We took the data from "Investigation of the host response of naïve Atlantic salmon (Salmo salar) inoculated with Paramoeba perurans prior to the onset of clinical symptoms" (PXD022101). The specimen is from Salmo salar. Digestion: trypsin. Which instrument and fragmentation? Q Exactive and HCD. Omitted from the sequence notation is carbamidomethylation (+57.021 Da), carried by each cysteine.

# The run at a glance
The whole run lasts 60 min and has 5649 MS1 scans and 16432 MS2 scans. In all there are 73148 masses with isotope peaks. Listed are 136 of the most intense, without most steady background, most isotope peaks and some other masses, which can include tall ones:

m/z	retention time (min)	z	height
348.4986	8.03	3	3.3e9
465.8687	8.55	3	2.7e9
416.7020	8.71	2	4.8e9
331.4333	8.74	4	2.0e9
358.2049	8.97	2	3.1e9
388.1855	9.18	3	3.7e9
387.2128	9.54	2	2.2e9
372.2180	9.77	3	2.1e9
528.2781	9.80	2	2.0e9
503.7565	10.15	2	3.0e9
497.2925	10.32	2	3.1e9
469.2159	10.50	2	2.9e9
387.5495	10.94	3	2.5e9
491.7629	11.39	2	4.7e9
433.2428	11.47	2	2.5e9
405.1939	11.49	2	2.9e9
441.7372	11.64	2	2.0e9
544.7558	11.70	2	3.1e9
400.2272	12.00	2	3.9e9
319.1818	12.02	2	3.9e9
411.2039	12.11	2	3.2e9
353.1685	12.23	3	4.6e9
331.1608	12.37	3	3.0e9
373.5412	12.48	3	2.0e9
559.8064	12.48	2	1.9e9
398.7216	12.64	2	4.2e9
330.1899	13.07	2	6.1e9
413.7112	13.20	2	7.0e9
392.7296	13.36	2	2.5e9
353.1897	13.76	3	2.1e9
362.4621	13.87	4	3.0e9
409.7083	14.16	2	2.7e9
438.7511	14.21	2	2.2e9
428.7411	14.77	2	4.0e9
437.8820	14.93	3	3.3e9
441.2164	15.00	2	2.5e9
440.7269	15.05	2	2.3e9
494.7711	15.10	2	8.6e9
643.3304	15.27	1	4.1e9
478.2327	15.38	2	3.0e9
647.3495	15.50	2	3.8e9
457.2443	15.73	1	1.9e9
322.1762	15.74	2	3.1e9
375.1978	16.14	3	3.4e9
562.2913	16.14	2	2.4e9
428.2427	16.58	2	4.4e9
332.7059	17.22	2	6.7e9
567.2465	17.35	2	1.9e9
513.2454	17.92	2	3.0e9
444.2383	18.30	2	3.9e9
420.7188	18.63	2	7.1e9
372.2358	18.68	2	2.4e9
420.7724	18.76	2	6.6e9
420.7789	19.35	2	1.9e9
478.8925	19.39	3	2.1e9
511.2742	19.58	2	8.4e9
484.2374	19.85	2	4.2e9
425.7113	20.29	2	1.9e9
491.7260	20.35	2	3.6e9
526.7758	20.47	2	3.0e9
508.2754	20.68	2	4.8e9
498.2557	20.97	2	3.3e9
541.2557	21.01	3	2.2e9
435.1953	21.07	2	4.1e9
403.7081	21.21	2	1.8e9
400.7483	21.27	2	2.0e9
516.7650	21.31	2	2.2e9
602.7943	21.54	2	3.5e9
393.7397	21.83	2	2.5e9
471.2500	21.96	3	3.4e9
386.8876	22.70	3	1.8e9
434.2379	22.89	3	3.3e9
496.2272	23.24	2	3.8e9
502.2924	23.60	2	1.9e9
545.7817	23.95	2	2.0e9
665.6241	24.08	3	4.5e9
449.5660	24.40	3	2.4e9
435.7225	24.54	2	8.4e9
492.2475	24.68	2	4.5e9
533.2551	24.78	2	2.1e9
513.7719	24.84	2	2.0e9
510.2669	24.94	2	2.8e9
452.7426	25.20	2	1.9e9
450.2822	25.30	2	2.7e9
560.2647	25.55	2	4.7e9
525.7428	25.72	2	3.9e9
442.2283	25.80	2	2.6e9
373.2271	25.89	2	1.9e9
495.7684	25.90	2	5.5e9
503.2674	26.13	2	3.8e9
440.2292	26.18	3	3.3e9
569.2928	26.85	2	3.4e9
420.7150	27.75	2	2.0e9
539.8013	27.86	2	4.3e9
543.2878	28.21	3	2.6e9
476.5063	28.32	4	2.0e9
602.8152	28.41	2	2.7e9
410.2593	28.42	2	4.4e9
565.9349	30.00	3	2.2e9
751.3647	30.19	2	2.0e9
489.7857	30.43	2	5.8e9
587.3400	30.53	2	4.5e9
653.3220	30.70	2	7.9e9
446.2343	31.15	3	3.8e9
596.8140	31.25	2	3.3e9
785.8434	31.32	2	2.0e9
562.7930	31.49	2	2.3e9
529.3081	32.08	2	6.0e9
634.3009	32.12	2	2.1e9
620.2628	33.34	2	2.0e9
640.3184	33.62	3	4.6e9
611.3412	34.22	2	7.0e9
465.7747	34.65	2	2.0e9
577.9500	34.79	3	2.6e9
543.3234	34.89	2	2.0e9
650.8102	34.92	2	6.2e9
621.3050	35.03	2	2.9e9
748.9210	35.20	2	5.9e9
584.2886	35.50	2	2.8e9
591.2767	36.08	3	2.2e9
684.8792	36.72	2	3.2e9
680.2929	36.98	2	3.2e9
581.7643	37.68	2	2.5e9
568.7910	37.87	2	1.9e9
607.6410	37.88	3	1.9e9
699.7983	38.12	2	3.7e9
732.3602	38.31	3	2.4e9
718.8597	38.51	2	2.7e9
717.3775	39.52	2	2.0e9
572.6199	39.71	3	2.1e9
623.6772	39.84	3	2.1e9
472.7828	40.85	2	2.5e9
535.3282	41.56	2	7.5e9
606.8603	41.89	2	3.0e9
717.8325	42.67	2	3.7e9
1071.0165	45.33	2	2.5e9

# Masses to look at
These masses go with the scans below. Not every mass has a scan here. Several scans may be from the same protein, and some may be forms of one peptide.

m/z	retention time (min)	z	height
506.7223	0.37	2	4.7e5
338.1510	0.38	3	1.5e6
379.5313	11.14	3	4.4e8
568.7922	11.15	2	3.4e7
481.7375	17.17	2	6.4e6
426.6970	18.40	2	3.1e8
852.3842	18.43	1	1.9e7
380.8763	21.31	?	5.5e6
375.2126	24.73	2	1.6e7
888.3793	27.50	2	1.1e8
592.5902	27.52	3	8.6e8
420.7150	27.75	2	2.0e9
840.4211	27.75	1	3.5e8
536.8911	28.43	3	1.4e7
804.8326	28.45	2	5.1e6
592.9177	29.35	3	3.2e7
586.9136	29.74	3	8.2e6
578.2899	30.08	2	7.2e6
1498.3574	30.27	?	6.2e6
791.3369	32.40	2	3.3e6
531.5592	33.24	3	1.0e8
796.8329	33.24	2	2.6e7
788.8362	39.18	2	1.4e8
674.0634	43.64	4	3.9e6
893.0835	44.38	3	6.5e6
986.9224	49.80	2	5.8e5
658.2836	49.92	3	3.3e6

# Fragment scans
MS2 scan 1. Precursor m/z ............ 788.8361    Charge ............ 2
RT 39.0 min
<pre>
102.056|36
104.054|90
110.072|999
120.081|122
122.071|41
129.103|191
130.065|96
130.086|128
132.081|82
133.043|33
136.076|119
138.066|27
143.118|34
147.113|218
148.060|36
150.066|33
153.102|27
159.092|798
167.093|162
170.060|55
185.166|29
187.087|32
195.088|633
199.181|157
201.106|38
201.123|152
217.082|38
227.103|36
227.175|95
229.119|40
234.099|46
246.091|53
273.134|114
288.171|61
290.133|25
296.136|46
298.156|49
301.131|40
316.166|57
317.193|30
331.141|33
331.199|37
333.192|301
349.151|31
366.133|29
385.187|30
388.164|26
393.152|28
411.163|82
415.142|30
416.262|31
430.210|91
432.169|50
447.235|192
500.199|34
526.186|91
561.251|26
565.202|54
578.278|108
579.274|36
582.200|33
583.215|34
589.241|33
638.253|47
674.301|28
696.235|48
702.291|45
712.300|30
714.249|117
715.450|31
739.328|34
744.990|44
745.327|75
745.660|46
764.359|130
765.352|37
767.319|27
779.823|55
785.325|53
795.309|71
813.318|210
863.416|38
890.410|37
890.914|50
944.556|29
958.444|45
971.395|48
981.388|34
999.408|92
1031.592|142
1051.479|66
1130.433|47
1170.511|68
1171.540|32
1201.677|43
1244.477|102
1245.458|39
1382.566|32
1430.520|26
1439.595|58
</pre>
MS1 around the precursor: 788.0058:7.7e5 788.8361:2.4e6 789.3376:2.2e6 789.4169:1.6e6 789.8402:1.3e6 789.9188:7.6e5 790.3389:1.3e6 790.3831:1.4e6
Ions assigned: [(104.054, "Imm-M"), (110.072, "Imm-H"), (129.103, "y1-H2O"), (130.086, "y1-NH3"), (147.113, "y1"), (159.092, "Imm-W"), (167.093, "a2"), (195.088, "b2"), (217.082, "int(TD)"), (246.091, "int(MN)"), (273.134, "int(NW-CO)"), (296.136, "b3"), (301.131, "int(NW)"), (316.166, "y2-NH3"), (333.192, "y2"), (393.152, "b4-H2O"), (411.163, "b4"), (430.210, "y3-NH3"), (432.169, "int(WMN)"), (447.235, "y3"), (500.199, "b9²⁺"), (526.186, "b5"), (561.251, "y4-NH3"), (565.202, "b6-H2O"), (578.278, "y4"), (583.215, "b6"), (696.235, "b7-H2O"), (714.249, "b7"), (764.359, "y5"), (779.823, "precursor-H2O²⁺"), (785.325, "a8"), (795.309, "b8-H2O"), (813.318, "b8"), (863.416, "y6"), (981.388, "b9-H2O"), (999.408, "b9"), (1051.479, "y8"), (1130.433, "b10"), (1244.477, "b11"), (1382.566, "y11"), (1439.595, "y12")]
Best hit: HGTDDGMVWMNWK (prob. 0.99)

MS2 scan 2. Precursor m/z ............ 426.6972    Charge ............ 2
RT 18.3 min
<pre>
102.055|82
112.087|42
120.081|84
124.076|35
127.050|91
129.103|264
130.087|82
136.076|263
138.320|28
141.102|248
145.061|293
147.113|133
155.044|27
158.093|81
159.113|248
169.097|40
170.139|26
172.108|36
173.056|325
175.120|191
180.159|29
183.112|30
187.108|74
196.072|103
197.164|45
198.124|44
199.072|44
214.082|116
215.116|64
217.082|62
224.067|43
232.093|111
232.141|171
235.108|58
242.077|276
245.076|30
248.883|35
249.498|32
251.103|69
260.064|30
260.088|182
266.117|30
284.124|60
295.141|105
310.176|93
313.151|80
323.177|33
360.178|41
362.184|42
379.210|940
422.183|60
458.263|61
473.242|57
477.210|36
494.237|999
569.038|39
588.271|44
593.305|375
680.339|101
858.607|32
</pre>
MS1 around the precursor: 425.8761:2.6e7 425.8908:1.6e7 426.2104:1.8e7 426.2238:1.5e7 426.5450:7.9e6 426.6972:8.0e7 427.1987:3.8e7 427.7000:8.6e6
Ions assigned: [(112.087, "Imm-R-NH3"), (120.081, "Imm-F"), (145.061, "a2"), (155.044, "b2-H2O"), (158.093, "y1-NH3"), (159.113, "int(SV-CO)"), (169.097, "int(SV-H2O)"), (173.056, "b2"), (175.120, "y1"), (187.108, "int(SV)"), (215.116, "y2-NH3"), (232.093, "a3"), (232.141, "y2"), (242.077, "b3-H2O"), (260.088, "b3"), (360.178, "y7-H2O²⁺"), (362.184, "y3-NH3"), (379.210, "y3"), (477.210, "y4-NH3"), (494.237, "y4"), (593.305, "y5"), (680.339, "y6")]
Best hit: DGSVDFGR (prob. 0.99)

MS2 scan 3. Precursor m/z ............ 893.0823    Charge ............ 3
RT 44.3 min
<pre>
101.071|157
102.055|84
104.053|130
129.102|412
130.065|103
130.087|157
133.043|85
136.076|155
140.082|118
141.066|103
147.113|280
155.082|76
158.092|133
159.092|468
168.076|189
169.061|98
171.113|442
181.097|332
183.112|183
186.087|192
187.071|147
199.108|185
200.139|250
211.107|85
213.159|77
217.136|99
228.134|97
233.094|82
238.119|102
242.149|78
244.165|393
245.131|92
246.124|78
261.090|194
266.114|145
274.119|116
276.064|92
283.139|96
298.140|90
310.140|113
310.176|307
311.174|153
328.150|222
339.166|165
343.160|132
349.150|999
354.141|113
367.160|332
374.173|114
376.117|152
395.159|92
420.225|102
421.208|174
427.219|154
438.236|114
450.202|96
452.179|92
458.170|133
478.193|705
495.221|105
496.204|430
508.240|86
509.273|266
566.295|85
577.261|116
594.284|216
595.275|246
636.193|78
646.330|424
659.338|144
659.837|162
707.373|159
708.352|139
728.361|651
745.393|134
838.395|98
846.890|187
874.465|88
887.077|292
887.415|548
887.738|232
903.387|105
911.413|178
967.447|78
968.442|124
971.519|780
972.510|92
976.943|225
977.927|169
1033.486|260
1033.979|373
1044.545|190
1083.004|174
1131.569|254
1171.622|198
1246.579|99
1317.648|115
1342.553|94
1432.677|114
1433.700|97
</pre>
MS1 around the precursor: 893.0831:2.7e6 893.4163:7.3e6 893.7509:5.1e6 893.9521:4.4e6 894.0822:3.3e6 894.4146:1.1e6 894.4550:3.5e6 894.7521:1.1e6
Ions assigned: [(101.071, "a1"), (102.055, "Imm-E"), (104.053, "Imm-M"), (129.102, "y1-H2O"), (130.087, "y1-NH3"), (136.076, "Imm-Y"), (147.113, "y1"), (155.082, "int(GP)"), (158.092, "a2"), (159.092, "Imm-W"), (168.076, "b2-H2O"), (169.061, "b2-NH3"), (171.113, "int(PT-CO)"), (181.097, "int(PT-H2O)"), (186.087, "b2"), (199.108, "int(PT)"), (211.107, "y3-NH3²⁺"), (213.159, "int(VL)"), (217.136, "int(LM-CO)"), (233.094, "int(ME-CO)"), (245.131, "int(LM)"), (246.124, "int(WS-CO)"), (261.090, "int(ME)"), (266.114, "b3-NH3"), (274.119, "int(WS)"), (283.139, "b3"), (310.140, "int(PTE-H2O)"), (310.176, "y2"), (328.150, "int(PTE)"), (367.160, "b4-NH3"), (374.173, "int(LME)"), (376.117, "int(MED)"), (420.225, "y3-H2O"), (421.208, "y3-NH3"), (427.219, "int(PTEV)"), (438.236, "y3"), (495.221, "b5-H2O"), (496.204, "b5-NH3"), (509.273, "y4"), (566.295, "y10²⁺"), (594.284, "b6-H2O"), (595.275, "b6-NH3"), (646.330, "y5"), (659.338, "y11²⁺"), (659.837, "y11²⁺ M+1"), (707.373, "b7-H2O"), (708.352, "b7-NH3"), (728.361, "y6-NH3"), (745.393, "y6"), (838.395, "y14-NH3²⁺"), (846.890, "y14²⁺"), (887.077, "precursor-H2O³⁺"), (887.415, "precursor-NH3³⁺"), (911.413, "y15²⁺"), (967.447, "b9-H2O"), (968.442, "b9-NH3"), (976.943, "y16²⁺"), (1033.486, "y17²⁺"), (1033.979, "y17²⁺ M+1"), (1044.545, "y9"), (1083.004, "y18²⁺"), (1131.569, "y10"), (1246.579, "y21²⁺"), (1317.648, "y11"), (1342.553, "b12-H2O"), (1432.677, "y12")]
Best hit: QGPTEVLMEMEDWSGNKVHAQYK (prob. 0.99)

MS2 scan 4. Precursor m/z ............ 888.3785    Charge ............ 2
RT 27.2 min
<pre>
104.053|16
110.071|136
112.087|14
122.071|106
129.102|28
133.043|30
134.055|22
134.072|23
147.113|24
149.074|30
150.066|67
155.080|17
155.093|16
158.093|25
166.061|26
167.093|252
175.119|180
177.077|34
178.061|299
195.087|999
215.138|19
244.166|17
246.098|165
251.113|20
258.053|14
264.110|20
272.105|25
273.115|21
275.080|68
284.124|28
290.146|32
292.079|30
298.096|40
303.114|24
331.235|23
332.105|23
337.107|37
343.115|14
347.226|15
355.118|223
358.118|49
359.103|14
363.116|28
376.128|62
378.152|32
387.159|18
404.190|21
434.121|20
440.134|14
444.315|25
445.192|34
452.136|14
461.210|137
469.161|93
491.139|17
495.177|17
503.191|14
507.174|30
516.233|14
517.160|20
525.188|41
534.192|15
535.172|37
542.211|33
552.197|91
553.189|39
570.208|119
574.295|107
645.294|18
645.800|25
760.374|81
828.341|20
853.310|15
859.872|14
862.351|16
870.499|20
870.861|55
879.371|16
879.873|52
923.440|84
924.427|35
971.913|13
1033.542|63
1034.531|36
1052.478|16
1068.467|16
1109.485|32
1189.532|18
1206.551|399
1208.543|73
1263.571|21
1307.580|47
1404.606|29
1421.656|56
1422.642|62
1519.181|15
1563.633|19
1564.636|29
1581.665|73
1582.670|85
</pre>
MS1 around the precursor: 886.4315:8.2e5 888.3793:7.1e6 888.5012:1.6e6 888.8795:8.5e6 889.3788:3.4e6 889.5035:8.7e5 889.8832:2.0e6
Ions assigned: [(110.071, "Imm-H"), (112.087, "Imm-R-NH3"), (133.043, "Imm-C(cam)"), (155.080, "int(PG)"), (158.093, "y1-NH3"), (167.093, "a2"), (175.119, "y1"), (177.077, "b2-H2O"), (195.087, "b2"), (275.080, "int(CN)"), (284.124, "int(PGE)"), (290.146, "y2"), (298.096, "int(HC)"), (337.107, "b3-H2O"), (355.118, "b3"), (358.118, "int(CNT-H2O)"), (376.128, "int(CNT)"), (387.159, "y3-NH3"), (404.190, "y3"), (452.136, "b4-NH3"), (461.210, "y4"), (469.161, "b4"), (542.211, "a5"), (552.197, "b5-H2O"), (570.208, "b5"), (574.295, "y5"), (645.294, "y11-H2O²⁺"), (645.800, "y11-H2O²⁺ M+1"), (760.374, "y6"), (859.872, "y14²⁺"), (879.371, "precursor-H2O²⁺"), (879.873, "precursor-NH3²⁺"), (923.440, "y7"), (1052.478, "y8"), (1189.532, "y10-NH3"), (1206.551, "y10"), (1404.606, "y12-NH3"), (1421.656, "y12"), (1564.636, "y13-NH3"), (1581.665, "y13"), (1582.670, "y13 M+1")]
Best hit: GHCNTPGEYWLGNDR (prob. 0.99)

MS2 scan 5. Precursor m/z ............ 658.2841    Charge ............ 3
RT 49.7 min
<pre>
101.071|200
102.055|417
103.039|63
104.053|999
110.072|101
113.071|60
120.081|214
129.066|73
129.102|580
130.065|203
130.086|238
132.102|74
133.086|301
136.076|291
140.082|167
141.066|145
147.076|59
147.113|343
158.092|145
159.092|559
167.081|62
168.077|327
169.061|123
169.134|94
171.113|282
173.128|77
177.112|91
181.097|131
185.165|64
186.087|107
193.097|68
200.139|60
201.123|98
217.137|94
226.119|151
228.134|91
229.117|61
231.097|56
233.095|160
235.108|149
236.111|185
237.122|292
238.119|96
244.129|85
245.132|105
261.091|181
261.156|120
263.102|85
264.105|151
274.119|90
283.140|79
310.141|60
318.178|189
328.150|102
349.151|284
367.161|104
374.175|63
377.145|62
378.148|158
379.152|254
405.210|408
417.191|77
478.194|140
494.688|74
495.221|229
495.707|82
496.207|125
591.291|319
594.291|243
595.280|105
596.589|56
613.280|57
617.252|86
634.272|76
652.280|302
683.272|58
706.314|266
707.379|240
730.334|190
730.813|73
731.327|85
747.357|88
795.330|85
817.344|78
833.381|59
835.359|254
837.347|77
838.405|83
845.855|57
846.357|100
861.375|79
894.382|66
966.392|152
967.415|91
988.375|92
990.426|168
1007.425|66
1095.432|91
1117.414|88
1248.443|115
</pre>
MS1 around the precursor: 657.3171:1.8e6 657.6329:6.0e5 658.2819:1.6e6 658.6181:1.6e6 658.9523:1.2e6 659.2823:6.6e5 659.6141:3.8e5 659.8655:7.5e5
Ions assigned: -
Best hit: not identified

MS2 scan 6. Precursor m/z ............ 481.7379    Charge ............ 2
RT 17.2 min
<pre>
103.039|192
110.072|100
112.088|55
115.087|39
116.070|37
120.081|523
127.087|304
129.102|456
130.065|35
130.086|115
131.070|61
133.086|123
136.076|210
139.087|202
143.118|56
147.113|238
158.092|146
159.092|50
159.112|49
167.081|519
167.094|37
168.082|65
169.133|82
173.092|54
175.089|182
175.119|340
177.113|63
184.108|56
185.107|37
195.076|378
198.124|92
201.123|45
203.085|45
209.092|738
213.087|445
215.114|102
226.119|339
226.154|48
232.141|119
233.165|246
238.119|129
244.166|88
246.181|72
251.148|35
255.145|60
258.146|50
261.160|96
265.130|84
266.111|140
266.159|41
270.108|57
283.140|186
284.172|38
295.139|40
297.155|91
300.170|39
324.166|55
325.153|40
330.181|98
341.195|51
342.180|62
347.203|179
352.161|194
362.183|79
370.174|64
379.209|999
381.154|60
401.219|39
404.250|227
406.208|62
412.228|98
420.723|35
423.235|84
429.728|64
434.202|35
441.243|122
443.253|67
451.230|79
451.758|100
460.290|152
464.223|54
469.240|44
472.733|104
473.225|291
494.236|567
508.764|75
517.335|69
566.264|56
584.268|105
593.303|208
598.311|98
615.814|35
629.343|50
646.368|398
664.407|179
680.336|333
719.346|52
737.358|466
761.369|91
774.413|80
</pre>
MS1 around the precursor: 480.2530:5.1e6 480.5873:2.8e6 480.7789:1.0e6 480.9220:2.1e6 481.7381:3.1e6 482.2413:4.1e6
Compared with scan 2, this peptide measures about 110.08 Da heavier. Recurring here: that scan's y1, y2, y3, y4, y5 and y6. Moved by the same mass: that scan's b2 to 283.140 (b3 here), b3 to 370.174 (b4 here).
Ions assigned: [(112.088, "Imm-R-NH3"), (120.081, "Imm-F"), (158.092, "y1-NH3"), (175.119, "y1"), (198.124, "a2"), (209.092, "b2-NH3"), (215.114, "y2-NH3"), (226.119, "b2"), (232.141, "y2"), (255.145, "a3"), (265.130, "b3-H2O"), (266.111, "b3-NH3"), (283.140, "b3"), (297.155, "y5²⁺"), (342.180, "a4"), (352.161, "b4-H2O"), (362.183, "y3-NH3"), (370.174, "b4"), (379.209, "y3"), (441.243, "a5"), (451.230, "b5-H2O"), (469.240, "b5"), (472.733, "precursor-H2O²⁺"), (473.225, "precursor-NH3²⁺"), (494.236, "y4"), (584.268, "b6"), (593.303, "y5"), (680.336, "y6"), (719.346, "y7-H2O"), (737.358, "y7")]
Best hit: KD(-18.01)GSVDFGR (prob. 0.85)

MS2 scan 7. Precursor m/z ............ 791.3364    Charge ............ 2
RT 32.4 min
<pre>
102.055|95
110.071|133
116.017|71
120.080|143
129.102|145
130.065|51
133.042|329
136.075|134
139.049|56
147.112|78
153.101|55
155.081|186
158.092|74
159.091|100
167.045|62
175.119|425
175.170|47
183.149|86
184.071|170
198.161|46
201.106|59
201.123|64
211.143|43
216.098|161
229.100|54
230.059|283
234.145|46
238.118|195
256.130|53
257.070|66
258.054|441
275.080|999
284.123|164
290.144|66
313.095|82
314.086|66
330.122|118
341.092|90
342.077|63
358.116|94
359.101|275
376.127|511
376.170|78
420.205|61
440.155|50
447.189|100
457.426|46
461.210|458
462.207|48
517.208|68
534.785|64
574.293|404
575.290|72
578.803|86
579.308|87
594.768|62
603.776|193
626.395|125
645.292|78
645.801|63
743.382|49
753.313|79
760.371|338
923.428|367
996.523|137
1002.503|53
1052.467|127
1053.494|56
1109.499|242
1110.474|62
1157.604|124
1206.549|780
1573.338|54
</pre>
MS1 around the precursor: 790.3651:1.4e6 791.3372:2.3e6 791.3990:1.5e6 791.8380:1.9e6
Compared with scan 4, this peptide measures about 194.08 Da lighter. The peaks in common include that scan's y1, y2, y4, y5, y6, y7, y8 and y10. Moved by the same mass: scan 4's b4 to 275.080 (b2 here), b5 to 376.127 (b3 here).
Ions assigned: [(102.055, "Imm-E"), (133.042, "a1"), (136.075, "Imm-Y"), (155.081, "int(PG)"), (158.092, "y1-NH3"), (159.091, "Imm-W"), (175.119, "y1"), (216.098, "int(NT)"), (238.118, "int(TPG-H2O)"), (256.130, "int(TPG)"), (257.070, "b2-H2O"), (258.054, "b2-NH3"), (275.080, "b2"), (284.123, "int(PGE)"), (290.144, "y2"), (358.116, "b3-H2O"), (359.101, "b3-NH3"), (376.127, "b3"), (461.210, "y4"), (574.293, "y5"), (594.768, "y10-H2O²⁺"), (603.776, "y10²⁺"), (645.292, "y11-H2O²⁺"), (760.371, "y6"), (923.428, "y7"), (1052.467, "y8"), (1109.499, "y9"), (1206.549, "y10")]
Best hit: CNTPGEYWLGNDR (prob. 0.99)

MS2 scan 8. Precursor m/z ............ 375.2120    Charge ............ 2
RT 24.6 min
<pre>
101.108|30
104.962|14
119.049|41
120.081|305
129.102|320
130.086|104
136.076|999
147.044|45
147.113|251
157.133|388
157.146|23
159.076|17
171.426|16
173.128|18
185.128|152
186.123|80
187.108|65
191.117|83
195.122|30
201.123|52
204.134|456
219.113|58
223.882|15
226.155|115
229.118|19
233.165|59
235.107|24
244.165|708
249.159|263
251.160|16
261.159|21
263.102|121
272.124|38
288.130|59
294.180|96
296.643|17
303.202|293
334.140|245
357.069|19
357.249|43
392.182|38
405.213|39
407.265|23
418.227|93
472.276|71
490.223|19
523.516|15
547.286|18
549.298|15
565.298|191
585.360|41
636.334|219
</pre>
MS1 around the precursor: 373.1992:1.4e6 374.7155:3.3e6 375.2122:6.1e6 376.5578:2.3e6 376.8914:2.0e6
Ions assigned: [(101.108, "Imm-K"), (120.081, "Imm-F"), (129.102, "y1-H2O"), (130.086, "y1-NH3"), (147.113, "y1"), (157.133, "a2"), (185.128, "b2"), (186.123, "y2-H2O"), (187.108, "y2-NH3"), (204.134, "y2"), (272.124, "int(DVG)"), (303.202, "y3"), (334.140, "int(AFD)"), (418.227, "y4"), (547.286, "y5-H2O"), (565.298, "y5"), (636.334, "y6")]
Best hit: IAFDVGK (prob. 0.99)

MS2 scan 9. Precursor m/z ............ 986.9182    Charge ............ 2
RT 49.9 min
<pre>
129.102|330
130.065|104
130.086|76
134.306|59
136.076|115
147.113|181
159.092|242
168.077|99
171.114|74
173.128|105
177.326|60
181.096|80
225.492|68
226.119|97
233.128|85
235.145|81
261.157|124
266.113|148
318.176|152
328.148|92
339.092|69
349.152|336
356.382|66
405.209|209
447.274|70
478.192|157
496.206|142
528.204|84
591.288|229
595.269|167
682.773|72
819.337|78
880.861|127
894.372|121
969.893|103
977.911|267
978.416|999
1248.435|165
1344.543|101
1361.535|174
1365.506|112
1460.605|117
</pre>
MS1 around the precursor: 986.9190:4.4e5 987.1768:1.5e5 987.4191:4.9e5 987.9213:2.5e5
Ions assigned: [(129.102, "y1-H2O"), (130.086, "y1-NH3"), (147.113, "y1"), (159.092, "Imm-W"), (168.077, "b2-H2O"), (261.157, "y2"), (266.113, "b3-NH3"), (318.176, "y3"), (328.148, "int(PTE)"), (405.209, "y4"), (496.206, "b5-NH3"), (591.288, "y5"), (595.269, "b6-NH3"), (894.372, "y15²⁺"), (977.911, "precursor-H2O²⁺"), (978.416, "precursor-NH3²⁺"), (1344.543, "y11-NH3"), (1361.535, "y11"), (1365.506, "b12-NH3"), (1460.605, "y12")]
Best hit: QGPTEVLMEMEDWSGNK, carrying a sodium ion in place of a proton (+21.982 Da) at an undetermined site (prob. 0.90)

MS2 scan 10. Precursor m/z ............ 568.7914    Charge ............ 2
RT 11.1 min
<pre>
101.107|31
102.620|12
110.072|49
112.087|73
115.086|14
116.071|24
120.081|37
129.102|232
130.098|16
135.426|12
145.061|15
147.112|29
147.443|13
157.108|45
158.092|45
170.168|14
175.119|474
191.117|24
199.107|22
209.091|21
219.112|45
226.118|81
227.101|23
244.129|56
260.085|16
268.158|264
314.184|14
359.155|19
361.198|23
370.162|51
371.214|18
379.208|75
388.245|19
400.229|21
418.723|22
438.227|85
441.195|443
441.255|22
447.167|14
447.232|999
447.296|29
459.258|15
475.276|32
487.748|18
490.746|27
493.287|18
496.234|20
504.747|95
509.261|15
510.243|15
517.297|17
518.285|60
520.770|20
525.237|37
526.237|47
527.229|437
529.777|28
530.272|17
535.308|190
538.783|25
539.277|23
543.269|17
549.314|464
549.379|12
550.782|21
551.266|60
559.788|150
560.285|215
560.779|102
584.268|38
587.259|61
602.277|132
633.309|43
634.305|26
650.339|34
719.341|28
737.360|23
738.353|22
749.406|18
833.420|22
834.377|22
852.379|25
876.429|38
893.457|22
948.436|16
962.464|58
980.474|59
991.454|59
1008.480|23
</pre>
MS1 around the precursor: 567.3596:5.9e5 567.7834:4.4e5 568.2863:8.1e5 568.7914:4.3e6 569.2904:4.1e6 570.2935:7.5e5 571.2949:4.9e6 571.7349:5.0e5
Ions assigned: [(101.107, "a1"), (112.087, "Imm-R-NH3"), (120.081, "Imm-F"), (145.061, "int(GS)"), (157.108, "y1-H2O"), (158.092, "y1-NH3"), (175.119, "y1"), (226.118, "b2-H2O"), (227.101, "b2-NH3"), (244.129, "b2"), (260.085, "int(DGS)"), (359.155, "int(DGSV)"), (361.198, "int(FGR)"), (371.214, "y3-NH3"), (388.245, "y3"), (418.723, "y7²⁺"), (438.227, "y8-H2O²⁺"), (447.232, "y8²⁺"), (496.234, "y9-NH3²⁺"), (504.747, "y9²⁺"), (517.297, "y4-H2O"), (518.285, "y4-NH3"), (535.308, "y4"), (559.788, "precursor-H2O²⁺"), (560.285, "precursor-NH3²⁺"), (584.268, "b6-H2O"), (602.277, "b6"), (633.309, "y5-NH3"), (650.339, "y5"), (749.406, "y6"), (876.429, "y8-NH3"), (893.457, "y8"), (962.464, "b9"), (991.454, "y9-NH3"), (1008.480, "y9")]
Best hit: KDGSVDFGRR (prob. 0.99)

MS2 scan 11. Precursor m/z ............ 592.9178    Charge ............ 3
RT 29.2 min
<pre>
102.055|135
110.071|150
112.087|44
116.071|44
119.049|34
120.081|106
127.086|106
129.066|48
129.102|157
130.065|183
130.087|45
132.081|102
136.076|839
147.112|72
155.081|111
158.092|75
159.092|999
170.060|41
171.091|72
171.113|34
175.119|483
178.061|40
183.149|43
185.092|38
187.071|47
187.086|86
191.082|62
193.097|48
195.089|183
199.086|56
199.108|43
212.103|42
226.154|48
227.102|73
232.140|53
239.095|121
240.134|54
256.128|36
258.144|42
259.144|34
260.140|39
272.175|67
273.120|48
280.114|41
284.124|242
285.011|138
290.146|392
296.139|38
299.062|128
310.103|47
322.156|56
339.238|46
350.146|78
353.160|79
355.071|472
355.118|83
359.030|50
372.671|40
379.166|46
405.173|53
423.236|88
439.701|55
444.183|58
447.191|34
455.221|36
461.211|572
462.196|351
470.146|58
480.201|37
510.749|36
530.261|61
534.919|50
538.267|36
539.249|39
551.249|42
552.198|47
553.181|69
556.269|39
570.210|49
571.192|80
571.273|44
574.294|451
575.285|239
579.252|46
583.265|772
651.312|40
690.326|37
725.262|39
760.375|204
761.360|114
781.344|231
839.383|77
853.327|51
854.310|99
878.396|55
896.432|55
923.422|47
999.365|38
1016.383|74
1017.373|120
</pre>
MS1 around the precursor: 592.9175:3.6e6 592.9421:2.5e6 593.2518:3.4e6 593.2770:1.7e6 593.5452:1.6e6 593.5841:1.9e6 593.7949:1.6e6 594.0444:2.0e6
Against scan 4, this peptide measures about 0.99 Da heavier. Shared peaks include that scan's b2, b3, y1, y2, y4, y5 and y6. Shifted by that mass: that scan's b4 to 470.146, b5 to 571.192.
Ions assigned: [(102.055, "Imm-E"), (110.071, "Imm-H"), (112.087, "Imm-R-NH3"), (127.086, "int(PG-CO)"), (136.076, "Imm-Y"), (155.081, "int(PG)"), (158.092, "y1-NH3"), (159.092, "Imm-W"), (171.113, "int(LG)"), (175.119, "y1"), (178.061, "b3²⁺"), (187.071, "int(GE)"), (195.089, "b2"), (199.108, "int(TP)"), (256.128, "int(TPG)"), (273.120, "y2-NH3"), (284.124, "int(PGE)"), (290.146, "y2"), (355.118, "b3"), (444.183, "y4-NH3"), (461.211, "y4"), (470.146, "b4"), (553.181, "b5-H2O"), (571.192, "b5"), (574.294, "y5"), (725.262, "b7"), (760.375, "y6"), (854.310, "b8"), (999.365, "b9-H2O"), (1017.373, "b9")]
Best hit: GHCN(+0.98)TPGEYWLGNDR (prob. 0.98)

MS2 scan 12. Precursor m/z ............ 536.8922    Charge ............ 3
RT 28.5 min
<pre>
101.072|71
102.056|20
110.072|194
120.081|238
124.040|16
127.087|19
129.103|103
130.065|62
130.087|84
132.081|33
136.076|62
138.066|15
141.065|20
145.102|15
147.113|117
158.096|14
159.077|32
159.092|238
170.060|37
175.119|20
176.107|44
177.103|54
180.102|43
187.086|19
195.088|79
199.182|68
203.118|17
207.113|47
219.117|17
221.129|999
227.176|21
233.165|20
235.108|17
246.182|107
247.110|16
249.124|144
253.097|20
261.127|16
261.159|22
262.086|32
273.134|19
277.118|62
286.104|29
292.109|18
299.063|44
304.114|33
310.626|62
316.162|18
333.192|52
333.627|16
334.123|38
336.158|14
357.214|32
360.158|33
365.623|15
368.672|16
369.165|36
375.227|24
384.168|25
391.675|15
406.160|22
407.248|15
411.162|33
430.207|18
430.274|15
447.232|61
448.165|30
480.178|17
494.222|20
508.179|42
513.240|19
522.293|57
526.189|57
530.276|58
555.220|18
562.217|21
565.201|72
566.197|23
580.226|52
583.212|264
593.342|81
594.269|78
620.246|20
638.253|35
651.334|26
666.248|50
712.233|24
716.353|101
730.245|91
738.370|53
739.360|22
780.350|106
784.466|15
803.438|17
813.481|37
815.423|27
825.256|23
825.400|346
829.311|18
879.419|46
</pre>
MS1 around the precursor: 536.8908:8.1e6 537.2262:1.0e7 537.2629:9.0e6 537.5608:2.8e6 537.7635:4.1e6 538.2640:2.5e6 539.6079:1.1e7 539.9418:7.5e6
Compared with scan 1, this peptide measures about 32.00 Da heavier. Shared peaks include scan 1's b2, b4, b5, b6, y1, y2 and y3.
Ions assigned: [(110.072, "Imm-H"), (129.103, "y1-H2O"), (130.087, "y1-NH3"), (147.113, "y1"), (159.092, "Imm-W"), (195.088, "b2"), (292.109, "b6²⁺"), (316.162, "y2-NH3"), (333.192, "y2"), (365.623, "b7²⁺"), (411.162, "b4"), (430.207, "y3-NH3"), (447.232, "y3"), (448.165, "int(WM(+15.99)N)"), (508.179, "b5-H2O"), (526.189, "b5"), (530.276, "y4-CH4SO"), (555.220, "a6"), (565.201, "b6-H2O"), (580.226, "int(M(+15.99)VWM(+15.99))"), (583.212, "b6"), (594.269, "y4"), (666.248, "b7-CH4SO"), (712.233, "b7-H2O"), (716.353, "y5-CH4SO"), (730.245, "b7"), (780.350, "y5"), (815.423, "y6-CH4SO"), (829.311, "b8"), (879.419, "y6")]
Best hit: HGTDDGM(+15.99)VWM(+15.99)NWK (prob. 0.99)
Probable second peptide in the scan: TFSSEFEVK (2+, m/z 537.26): y2 246.182, b2 249.124, b3 336.158, y4 522.293, y5 651.334, y6 738.370, y7 825.400

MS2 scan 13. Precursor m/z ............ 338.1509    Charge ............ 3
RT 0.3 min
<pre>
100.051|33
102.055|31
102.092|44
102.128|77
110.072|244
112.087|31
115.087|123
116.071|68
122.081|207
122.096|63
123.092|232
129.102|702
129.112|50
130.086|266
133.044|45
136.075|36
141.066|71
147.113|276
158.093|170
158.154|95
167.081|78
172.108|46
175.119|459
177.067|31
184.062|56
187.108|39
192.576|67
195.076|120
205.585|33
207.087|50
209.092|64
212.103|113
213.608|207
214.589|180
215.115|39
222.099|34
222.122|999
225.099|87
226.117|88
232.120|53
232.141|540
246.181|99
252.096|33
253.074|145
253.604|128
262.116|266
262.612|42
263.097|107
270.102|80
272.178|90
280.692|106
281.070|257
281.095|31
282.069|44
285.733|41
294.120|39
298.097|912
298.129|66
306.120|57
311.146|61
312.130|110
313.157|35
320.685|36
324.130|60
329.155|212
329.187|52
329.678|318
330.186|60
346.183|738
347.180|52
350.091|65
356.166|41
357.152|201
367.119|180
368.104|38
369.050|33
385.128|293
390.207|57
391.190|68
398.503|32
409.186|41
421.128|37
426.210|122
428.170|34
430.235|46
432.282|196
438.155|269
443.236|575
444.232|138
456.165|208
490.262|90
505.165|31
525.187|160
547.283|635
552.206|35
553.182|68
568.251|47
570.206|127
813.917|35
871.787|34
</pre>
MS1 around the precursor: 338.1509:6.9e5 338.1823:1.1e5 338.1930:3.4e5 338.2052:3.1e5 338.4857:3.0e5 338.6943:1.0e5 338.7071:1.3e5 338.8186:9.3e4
Ions assigned: [(110.072, "Imm-H"), (112.087, "Imm-R-NH3"), (133.044, "a1"), (158.093, "y1-NH3"), (175.119, "y1"), (184.062, "b3-H2O²⁺"), (207.087, "int(HS-H2O)"), (212.103, "int(NP)"), (213.608, "y4-NH3²⁺"), (215.115, "y2-NH3"), (222.122, "y4²⁺"), (225.099, "int(HS)"), (232.141, "y2"), (270.102, "a2"), (298.097, "b2"), (329.155, "y3-NH3"), (346.183, "y3"), (367.119, "b3-H2O"), (385.128, "b3"), (426.210, "y4-NH3"), (428.170, "a4"), (438.155, "b4-H2O"), (443.236, "y4"), (456.165, "b4"), (553.182, "b5-NH3"), (570.206, "b5")]
Best hit: CHSANPNGR (prob. 0.99)

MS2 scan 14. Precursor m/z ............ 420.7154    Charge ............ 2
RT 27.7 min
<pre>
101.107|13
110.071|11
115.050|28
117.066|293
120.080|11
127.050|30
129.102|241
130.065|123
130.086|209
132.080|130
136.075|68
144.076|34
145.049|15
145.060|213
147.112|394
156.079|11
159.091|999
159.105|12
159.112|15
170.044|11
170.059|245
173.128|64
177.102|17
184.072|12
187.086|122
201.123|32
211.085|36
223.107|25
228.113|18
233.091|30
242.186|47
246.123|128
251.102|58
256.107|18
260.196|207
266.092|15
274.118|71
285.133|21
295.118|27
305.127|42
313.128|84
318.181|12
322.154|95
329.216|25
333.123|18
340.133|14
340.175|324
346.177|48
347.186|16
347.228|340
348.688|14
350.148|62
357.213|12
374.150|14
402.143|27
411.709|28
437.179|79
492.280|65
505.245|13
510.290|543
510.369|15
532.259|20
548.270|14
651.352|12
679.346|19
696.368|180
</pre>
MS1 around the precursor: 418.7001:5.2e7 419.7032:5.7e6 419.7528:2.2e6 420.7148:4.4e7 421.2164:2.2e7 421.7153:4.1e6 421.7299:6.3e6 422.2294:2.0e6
Ions assigned: [(101.107, "Imm-K"), (117.066, "a2"), (127.050, "b2-H2O"), (129.102, "y1-H2O"), (130.086, "y1-NH3"), (136.075, "Imm-Y"), (145.060, "b2"), (147.112, "y1"), (159.091, "Imm-W"), (173.128, "int(SL-CO)"), (201.123, "int(SL)"), (223.107, "int(YS-CO)"), (233.091, "int(YS-H2O)"), (242.186, "y2-H2O"), (246.123, "int(SW-CO)"), (251.102, "int(YS)"), (256.107, "int(SW-H2O)"), (260.196, "y2"), (274.118, "int(SW)"), (313.128, "b3-H2O"), (322.154, "int(WY-CO)"), (329.216, "y3-H2O"), (340.175, "y5-NH3²⁺"), (347.228, "y3"), (348.688, "y5²⁺"), (350.148, "int(WY)"), (411.709, "precursor-H2O²⁺"), (437.179, "int(SWY)"), (492.280, "y4-H2O"), (510.290, "y4"), (679.346, "y5-NH3"), (696.368, "y5")]
Best hit: GSWYSLK (prob. 0.99)

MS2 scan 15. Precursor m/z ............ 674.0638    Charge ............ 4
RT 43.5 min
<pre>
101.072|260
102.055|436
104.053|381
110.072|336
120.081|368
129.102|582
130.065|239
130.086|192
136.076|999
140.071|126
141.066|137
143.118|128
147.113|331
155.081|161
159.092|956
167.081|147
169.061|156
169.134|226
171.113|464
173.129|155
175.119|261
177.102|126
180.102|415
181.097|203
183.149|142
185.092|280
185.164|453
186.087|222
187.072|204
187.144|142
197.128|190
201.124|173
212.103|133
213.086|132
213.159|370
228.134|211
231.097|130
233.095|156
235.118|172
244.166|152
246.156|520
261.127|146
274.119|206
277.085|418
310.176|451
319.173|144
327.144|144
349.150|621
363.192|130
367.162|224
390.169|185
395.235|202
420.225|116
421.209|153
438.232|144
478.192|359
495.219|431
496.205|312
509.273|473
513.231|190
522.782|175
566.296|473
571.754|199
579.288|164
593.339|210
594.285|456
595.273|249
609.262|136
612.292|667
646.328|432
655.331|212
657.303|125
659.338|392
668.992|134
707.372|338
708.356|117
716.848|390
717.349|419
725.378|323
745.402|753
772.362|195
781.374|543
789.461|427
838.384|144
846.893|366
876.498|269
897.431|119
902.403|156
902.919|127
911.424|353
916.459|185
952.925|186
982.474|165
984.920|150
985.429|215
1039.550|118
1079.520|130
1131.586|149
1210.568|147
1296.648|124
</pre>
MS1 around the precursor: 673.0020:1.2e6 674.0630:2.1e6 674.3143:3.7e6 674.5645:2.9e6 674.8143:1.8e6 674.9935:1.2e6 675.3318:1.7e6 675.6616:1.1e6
Relative to scan 3, the neutral mass is about 16.00 Da heavier. The peaks in common include that scan's y4, y5, y6, y10, y10²⁺, y11²⁺, y14²⁺ and y15²⁺.
Ions assigned: [(101.072, "a1"), (102.055, "Imm-E"), (104.053, "Imm-M"), (110.072, "Imm-H"), (129.102, "y1-H2O"), (130.086, "y1-NH3"), (136.076, "Imm-Y"), (147.113, "y1"), (155.081, "int(GP)"), (159.092, "Imm-W"), (169.061, "b2-NH3"), (185.164, "int(VL-CO)"), (186.087, "b2"), (213.086, "int(TE-H2O)"), (213.159, "int(VL)"), (231.097, "int(TE)"), (261.127, "int(LM(+15.99))"), (274.119, "int(WS)"), (277.085, "int(M(+15.99)E)"), (310.176, "y2"), (367.162, "b4-NH3"), (390.169, "int(LM(+15.99)E)"), (420.225, "y3-H2O"), (421.209, "y3-NH3"), (438.232, "y3"), (495.219, "b5-H2O"), (496.205, "b5-NH3"), (509.273, "y4"), (513.231, "b5"), (522.782, "y9²⁺"), (566.296, "y10²⁺"), (594.285, "b6-H2O"), (595.273, "b6-NH3"), (612.292, "b6"), (646.328, "y5"), (659.338, "y11²⁺"), (707.372, "b7-H2O"), (708.356, "b7-NH3"), (716.848, "y12²⁺"), (717.349, "y12²⁺ M+1"), (725.378, "b7"), (745.402, "y6"), (772.362, "y13-H2O²⁺"), (781.374, "y13²⁺"), (838.384, "y14-NH3²⁺"), (846.893, "y14²⁺"), (902.403, "y15-H2O²⁺"), (911.424, "y15²⁺"), (984.920, "y16²⁺"), (985.429, "y16²⁺ M+1"), (1131.586, "y10")]
Best hit: QGPTEVLM(+15.99)EMEDWSGNKVHAQYK (prob. 0.95)
Probable second peptide in the scan: HVFNNIGEAYSPVTGIFR (3+, m/z 674.35): y1 175.119, y5 593.339, y7 789.461, y8 876.498, b9 982.474, y9 1039.550

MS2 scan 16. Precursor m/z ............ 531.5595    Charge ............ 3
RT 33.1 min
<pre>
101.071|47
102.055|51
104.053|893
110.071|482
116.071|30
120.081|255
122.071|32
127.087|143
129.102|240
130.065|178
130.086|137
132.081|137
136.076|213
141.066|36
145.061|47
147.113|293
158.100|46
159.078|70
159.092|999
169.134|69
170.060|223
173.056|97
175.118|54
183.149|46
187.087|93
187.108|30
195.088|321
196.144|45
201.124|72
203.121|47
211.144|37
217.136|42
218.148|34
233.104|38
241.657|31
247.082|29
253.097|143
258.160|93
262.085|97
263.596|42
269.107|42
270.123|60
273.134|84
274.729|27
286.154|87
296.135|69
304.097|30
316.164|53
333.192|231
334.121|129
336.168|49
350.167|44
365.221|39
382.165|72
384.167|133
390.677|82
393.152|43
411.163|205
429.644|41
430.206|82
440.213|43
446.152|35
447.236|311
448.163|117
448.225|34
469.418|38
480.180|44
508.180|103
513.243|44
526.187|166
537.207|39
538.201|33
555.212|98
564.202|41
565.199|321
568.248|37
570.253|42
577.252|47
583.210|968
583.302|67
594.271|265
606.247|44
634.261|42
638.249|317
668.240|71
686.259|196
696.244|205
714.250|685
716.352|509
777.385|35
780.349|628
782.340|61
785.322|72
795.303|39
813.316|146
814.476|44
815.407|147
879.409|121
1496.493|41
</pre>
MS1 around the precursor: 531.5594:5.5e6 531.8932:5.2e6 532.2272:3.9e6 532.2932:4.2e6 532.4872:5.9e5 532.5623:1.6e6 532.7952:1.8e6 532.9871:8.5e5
Relative to scan 12, this peptide measures about 16.00 Da lighter. The peaks in common include that scan's b5, b6, y1, y2, y3, y4, y5 and y6. Moved by the same mass: scan 12's b7 to 714.250, b8 to 813.316.
Ions assigned: [(104.053, "Imm-M"), (110.071, "Imm-H"), (129.102, "y1-H2O"), (130.086, "y1-NH3"), (141.066, "int(GT-H2O)"), (145.061, "int(DG-CO)"), (147.113, "y1"), (159.078, "int(GT)"), (159.092, "Imm-W"), (173.056, "int(DG)"), (195.088, "b2"), (258.160, "int(VW-CO)"), (262.085, "int(M(+15.99)N)"), (263.596, "b5²⁺"), (286.154, "int(VW)"), (296.135, "b3"), (304.097, "int(DGM)"), (316.164, "y2-NH3"), (333.192, "y2"), (334.121, "int(WM(+15.99))"), (382.165, "y5-NH3²⁺"), (390.677, "y5²⁺"), (393.152, "b4-H2O"), (411.163, "b4"), (430.206, "y3-NH3"), (440.213, "y6²⁺"), (447.236, "y3"), (448.163, "int(WM(+15.99)N)"), (508.180, "b5-H2O"), (526.187, "b5"), (555.212, "a6"), (565.199, "b6-H2O"), (583.210, "b6"), (594.271, "y4"), (686.259, "a7"), (696.244, "b7-H2O"), (714.250, "b7"), (716.352, "y5-CH4SO"), (780.349, "y5"), (785.322, "a8"), (795.303, "b8-H2O"), (813.316, "b8"), (879.409, "y6")]
Best hit: HGTDDGMVWM(+15.99)NWK (prob. 0.99)

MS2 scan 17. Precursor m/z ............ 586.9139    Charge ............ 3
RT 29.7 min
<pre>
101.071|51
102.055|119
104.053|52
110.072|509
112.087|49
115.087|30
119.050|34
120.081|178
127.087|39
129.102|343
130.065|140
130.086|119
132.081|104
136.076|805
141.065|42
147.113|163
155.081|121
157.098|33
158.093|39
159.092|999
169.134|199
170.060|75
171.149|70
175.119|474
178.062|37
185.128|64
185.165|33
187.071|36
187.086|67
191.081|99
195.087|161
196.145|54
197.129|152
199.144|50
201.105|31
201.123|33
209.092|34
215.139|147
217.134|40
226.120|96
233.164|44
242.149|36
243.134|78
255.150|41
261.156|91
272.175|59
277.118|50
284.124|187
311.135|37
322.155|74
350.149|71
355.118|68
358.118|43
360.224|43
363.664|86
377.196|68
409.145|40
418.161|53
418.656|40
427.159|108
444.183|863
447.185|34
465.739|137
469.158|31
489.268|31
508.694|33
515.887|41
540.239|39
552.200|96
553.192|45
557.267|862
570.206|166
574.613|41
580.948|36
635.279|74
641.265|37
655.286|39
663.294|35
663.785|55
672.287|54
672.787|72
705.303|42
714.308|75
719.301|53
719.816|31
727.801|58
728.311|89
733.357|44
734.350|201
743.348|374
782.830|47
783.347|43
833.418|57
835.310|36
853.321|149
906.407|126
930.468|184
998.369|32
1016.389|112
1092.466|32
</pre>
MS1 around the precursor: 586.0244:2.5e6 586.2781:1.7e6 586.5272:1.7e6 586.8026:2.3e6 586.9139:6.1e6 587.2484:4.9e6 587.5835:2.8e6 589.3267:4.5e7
Compared with scan 4, the neutral mass is about 17.02 Da lighter. The peaks in common include that scan's b2, b3, b4, b5 and y1. Shifted by that mass: that scan's y4 to 444.183, y5 to 557.267, y6 to 743.348, y7 to 906.407.
Ions assigned: [(102.055, "Imm-E"), (110.072, "Imm-H"), (112.087, "Imm-R-NH3"), (127.087, "int(PG-CO)"), (136.076, "Imm-Y"), (155.081, "int(PG)"), (158.093, "y1-NH3"), (159.092, "Imm-W"), (175.119, "y1"), (178.062, "b3²⁺"), (187.071, "int(GE)"), (195.087, "b2"), (284.124, "int(PGE)"), (322.155, "int(YW-CO)"), (350.149, "int(YW)"), (355.118, "b3"), (363.664, "y6-NH3²⁺"), (418.161, "b8-H2O²⁺"), (418.656, "b8-NH3²⁺"), (427.159, "b8²⁺"), (444.183, "y4"), (447.185, "int(PGEY)"), (469.158, "b4"), (508.694, "b9²⁺"), (540.239, "y5-NH3"), (552.200, "b5-H2O"), (557.267, "y5"), (570.206, "b5"), (743.348, "y6"), (782.830, "y13²⁺"), (835.310, "b8-H2O"), (853.321, "b8"), (906.407, "y7"), (998.369, "b9-H2O"), (1016.389, "b9"), (1092.466, "y9")]
Best hit: GHCNTPGEYWLGN(-17.03)DR (prob. 0.70)

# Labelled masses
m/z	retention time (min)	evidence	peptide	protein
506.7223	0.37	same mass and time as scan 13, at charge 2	CHSANPNGR	Fibrinogen beta chain (A0A1S3NAJ7)
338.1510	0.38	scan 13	CHSANPNGR	Fibrinogen beta chain (A0A1S3NAJ7)
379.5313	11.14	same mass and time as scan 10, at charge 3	KDGSVDFGRR	Fibrinogen beta chain (A0A1S3NAJ7)
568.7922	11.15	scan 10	KDGSVDFGRR	Fibrinogen beta chain (A0A1S3NAJ7)
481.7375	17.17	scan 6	KD(-18.01)GSVDFGR	Fibrinogen beta chain (A0A1S3NAJ7)
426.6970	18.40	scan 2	DGSVDFGR	Fibrinogen beta chain (A0A1S3NAJ7)
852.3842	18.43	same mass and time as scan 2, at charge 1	DGSVDFGR	Fibrinogen beta chain (A0A1S3NAJ7)
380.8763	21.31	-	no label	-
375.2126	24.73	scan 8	IAFDVGK	Fibrinogen beta chain (A0A1S3NAJ7)
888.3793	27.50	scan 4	GHCNTPGEYWLGNDR	Fibrinogen beta chain (A0A1S3NAJ7)
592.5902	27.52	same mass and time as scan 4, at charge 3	GHCNTPGEYWLGNDR	Fibrinogen beta chain (A0A1S3NAJ7)
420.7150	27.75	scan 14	GSWYSLK	Fibrinogen beta chain (A0A1S3NAJ7)
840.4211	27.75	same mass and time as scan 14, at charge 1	GSWYSLK	Fibrinogen beta chain (A0A1S3NAJ7)
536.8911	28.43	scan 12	HGTDDGM(+15.99)VWM(+15.99)NWK	Fibrinogen beta chain (A0A1S3NAJ7)
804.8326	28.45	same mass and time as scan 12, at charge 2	HGTDDGM(+15.99)VWM(+15.99)NWK	Fibrinogen beta chain (A0A1S3NAJ7)
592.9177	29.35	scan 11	GHCN(+0.98)TPGEYWLGNDR	Fibrinogen beta chain (A0A1S3NAJ7)
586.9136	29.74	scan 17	GHCNTPGEYWLGN(-17.03)DR (uncertain)	Fibrinogen beta chain (A0A1S3NAJ7), if the peptide is right
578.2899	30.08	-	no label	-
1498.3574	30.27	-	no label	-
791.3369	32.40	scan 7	CNTPGEYWLGNDR	Fibrinogen beta chain (A0A1S3NAJ7)
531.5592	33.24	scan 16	HGTDDGMVWM(+15.99)NWK	Fibrinogen beta chain (A0A1S3NAJ7)
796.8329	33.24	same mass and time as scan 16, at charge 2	HGTDDGMVWM(+15.99)NWK	Fibrinogen beta chain (A0A1S3NAJ7)
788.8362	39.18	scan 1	HGTDDGMVWMNWK	Fibrinogen beta chain (A0A1S3NAJ7)
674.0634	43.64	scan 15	QGPTEVLM(+15.99)EMEDWSGNKVHAQYK	Fibrinogen beta chain (A0A1S3NAJ7)
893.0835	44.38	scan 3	QGPTEVLMEMEDWSGNKVHAQYK	Fibrinogen beta chain (A0A1S3NAJ7)
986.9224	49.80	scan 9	QGPTEVLMEMEDWSGNK, carrying a sodium ion in place of a proton (+21.982 Da) at an undetermined site	Fibrinogen beta chain (A0A1S3NAJ7)
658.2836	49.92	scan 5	no label	-

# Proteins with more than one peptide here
- Scans 1, 2, 3, 4, 6, 7, 8, 9, 10, 11, 12, 13, 14, 15 and 16: 11 peptides of Fibrinogen beta chain (LOC106578170, A0A1S3NAJ7). These scans cover residues 282-291, 302-323, 330-352, 432-440 and 454-473 of its 486 residues. Scan 17 may belong here too.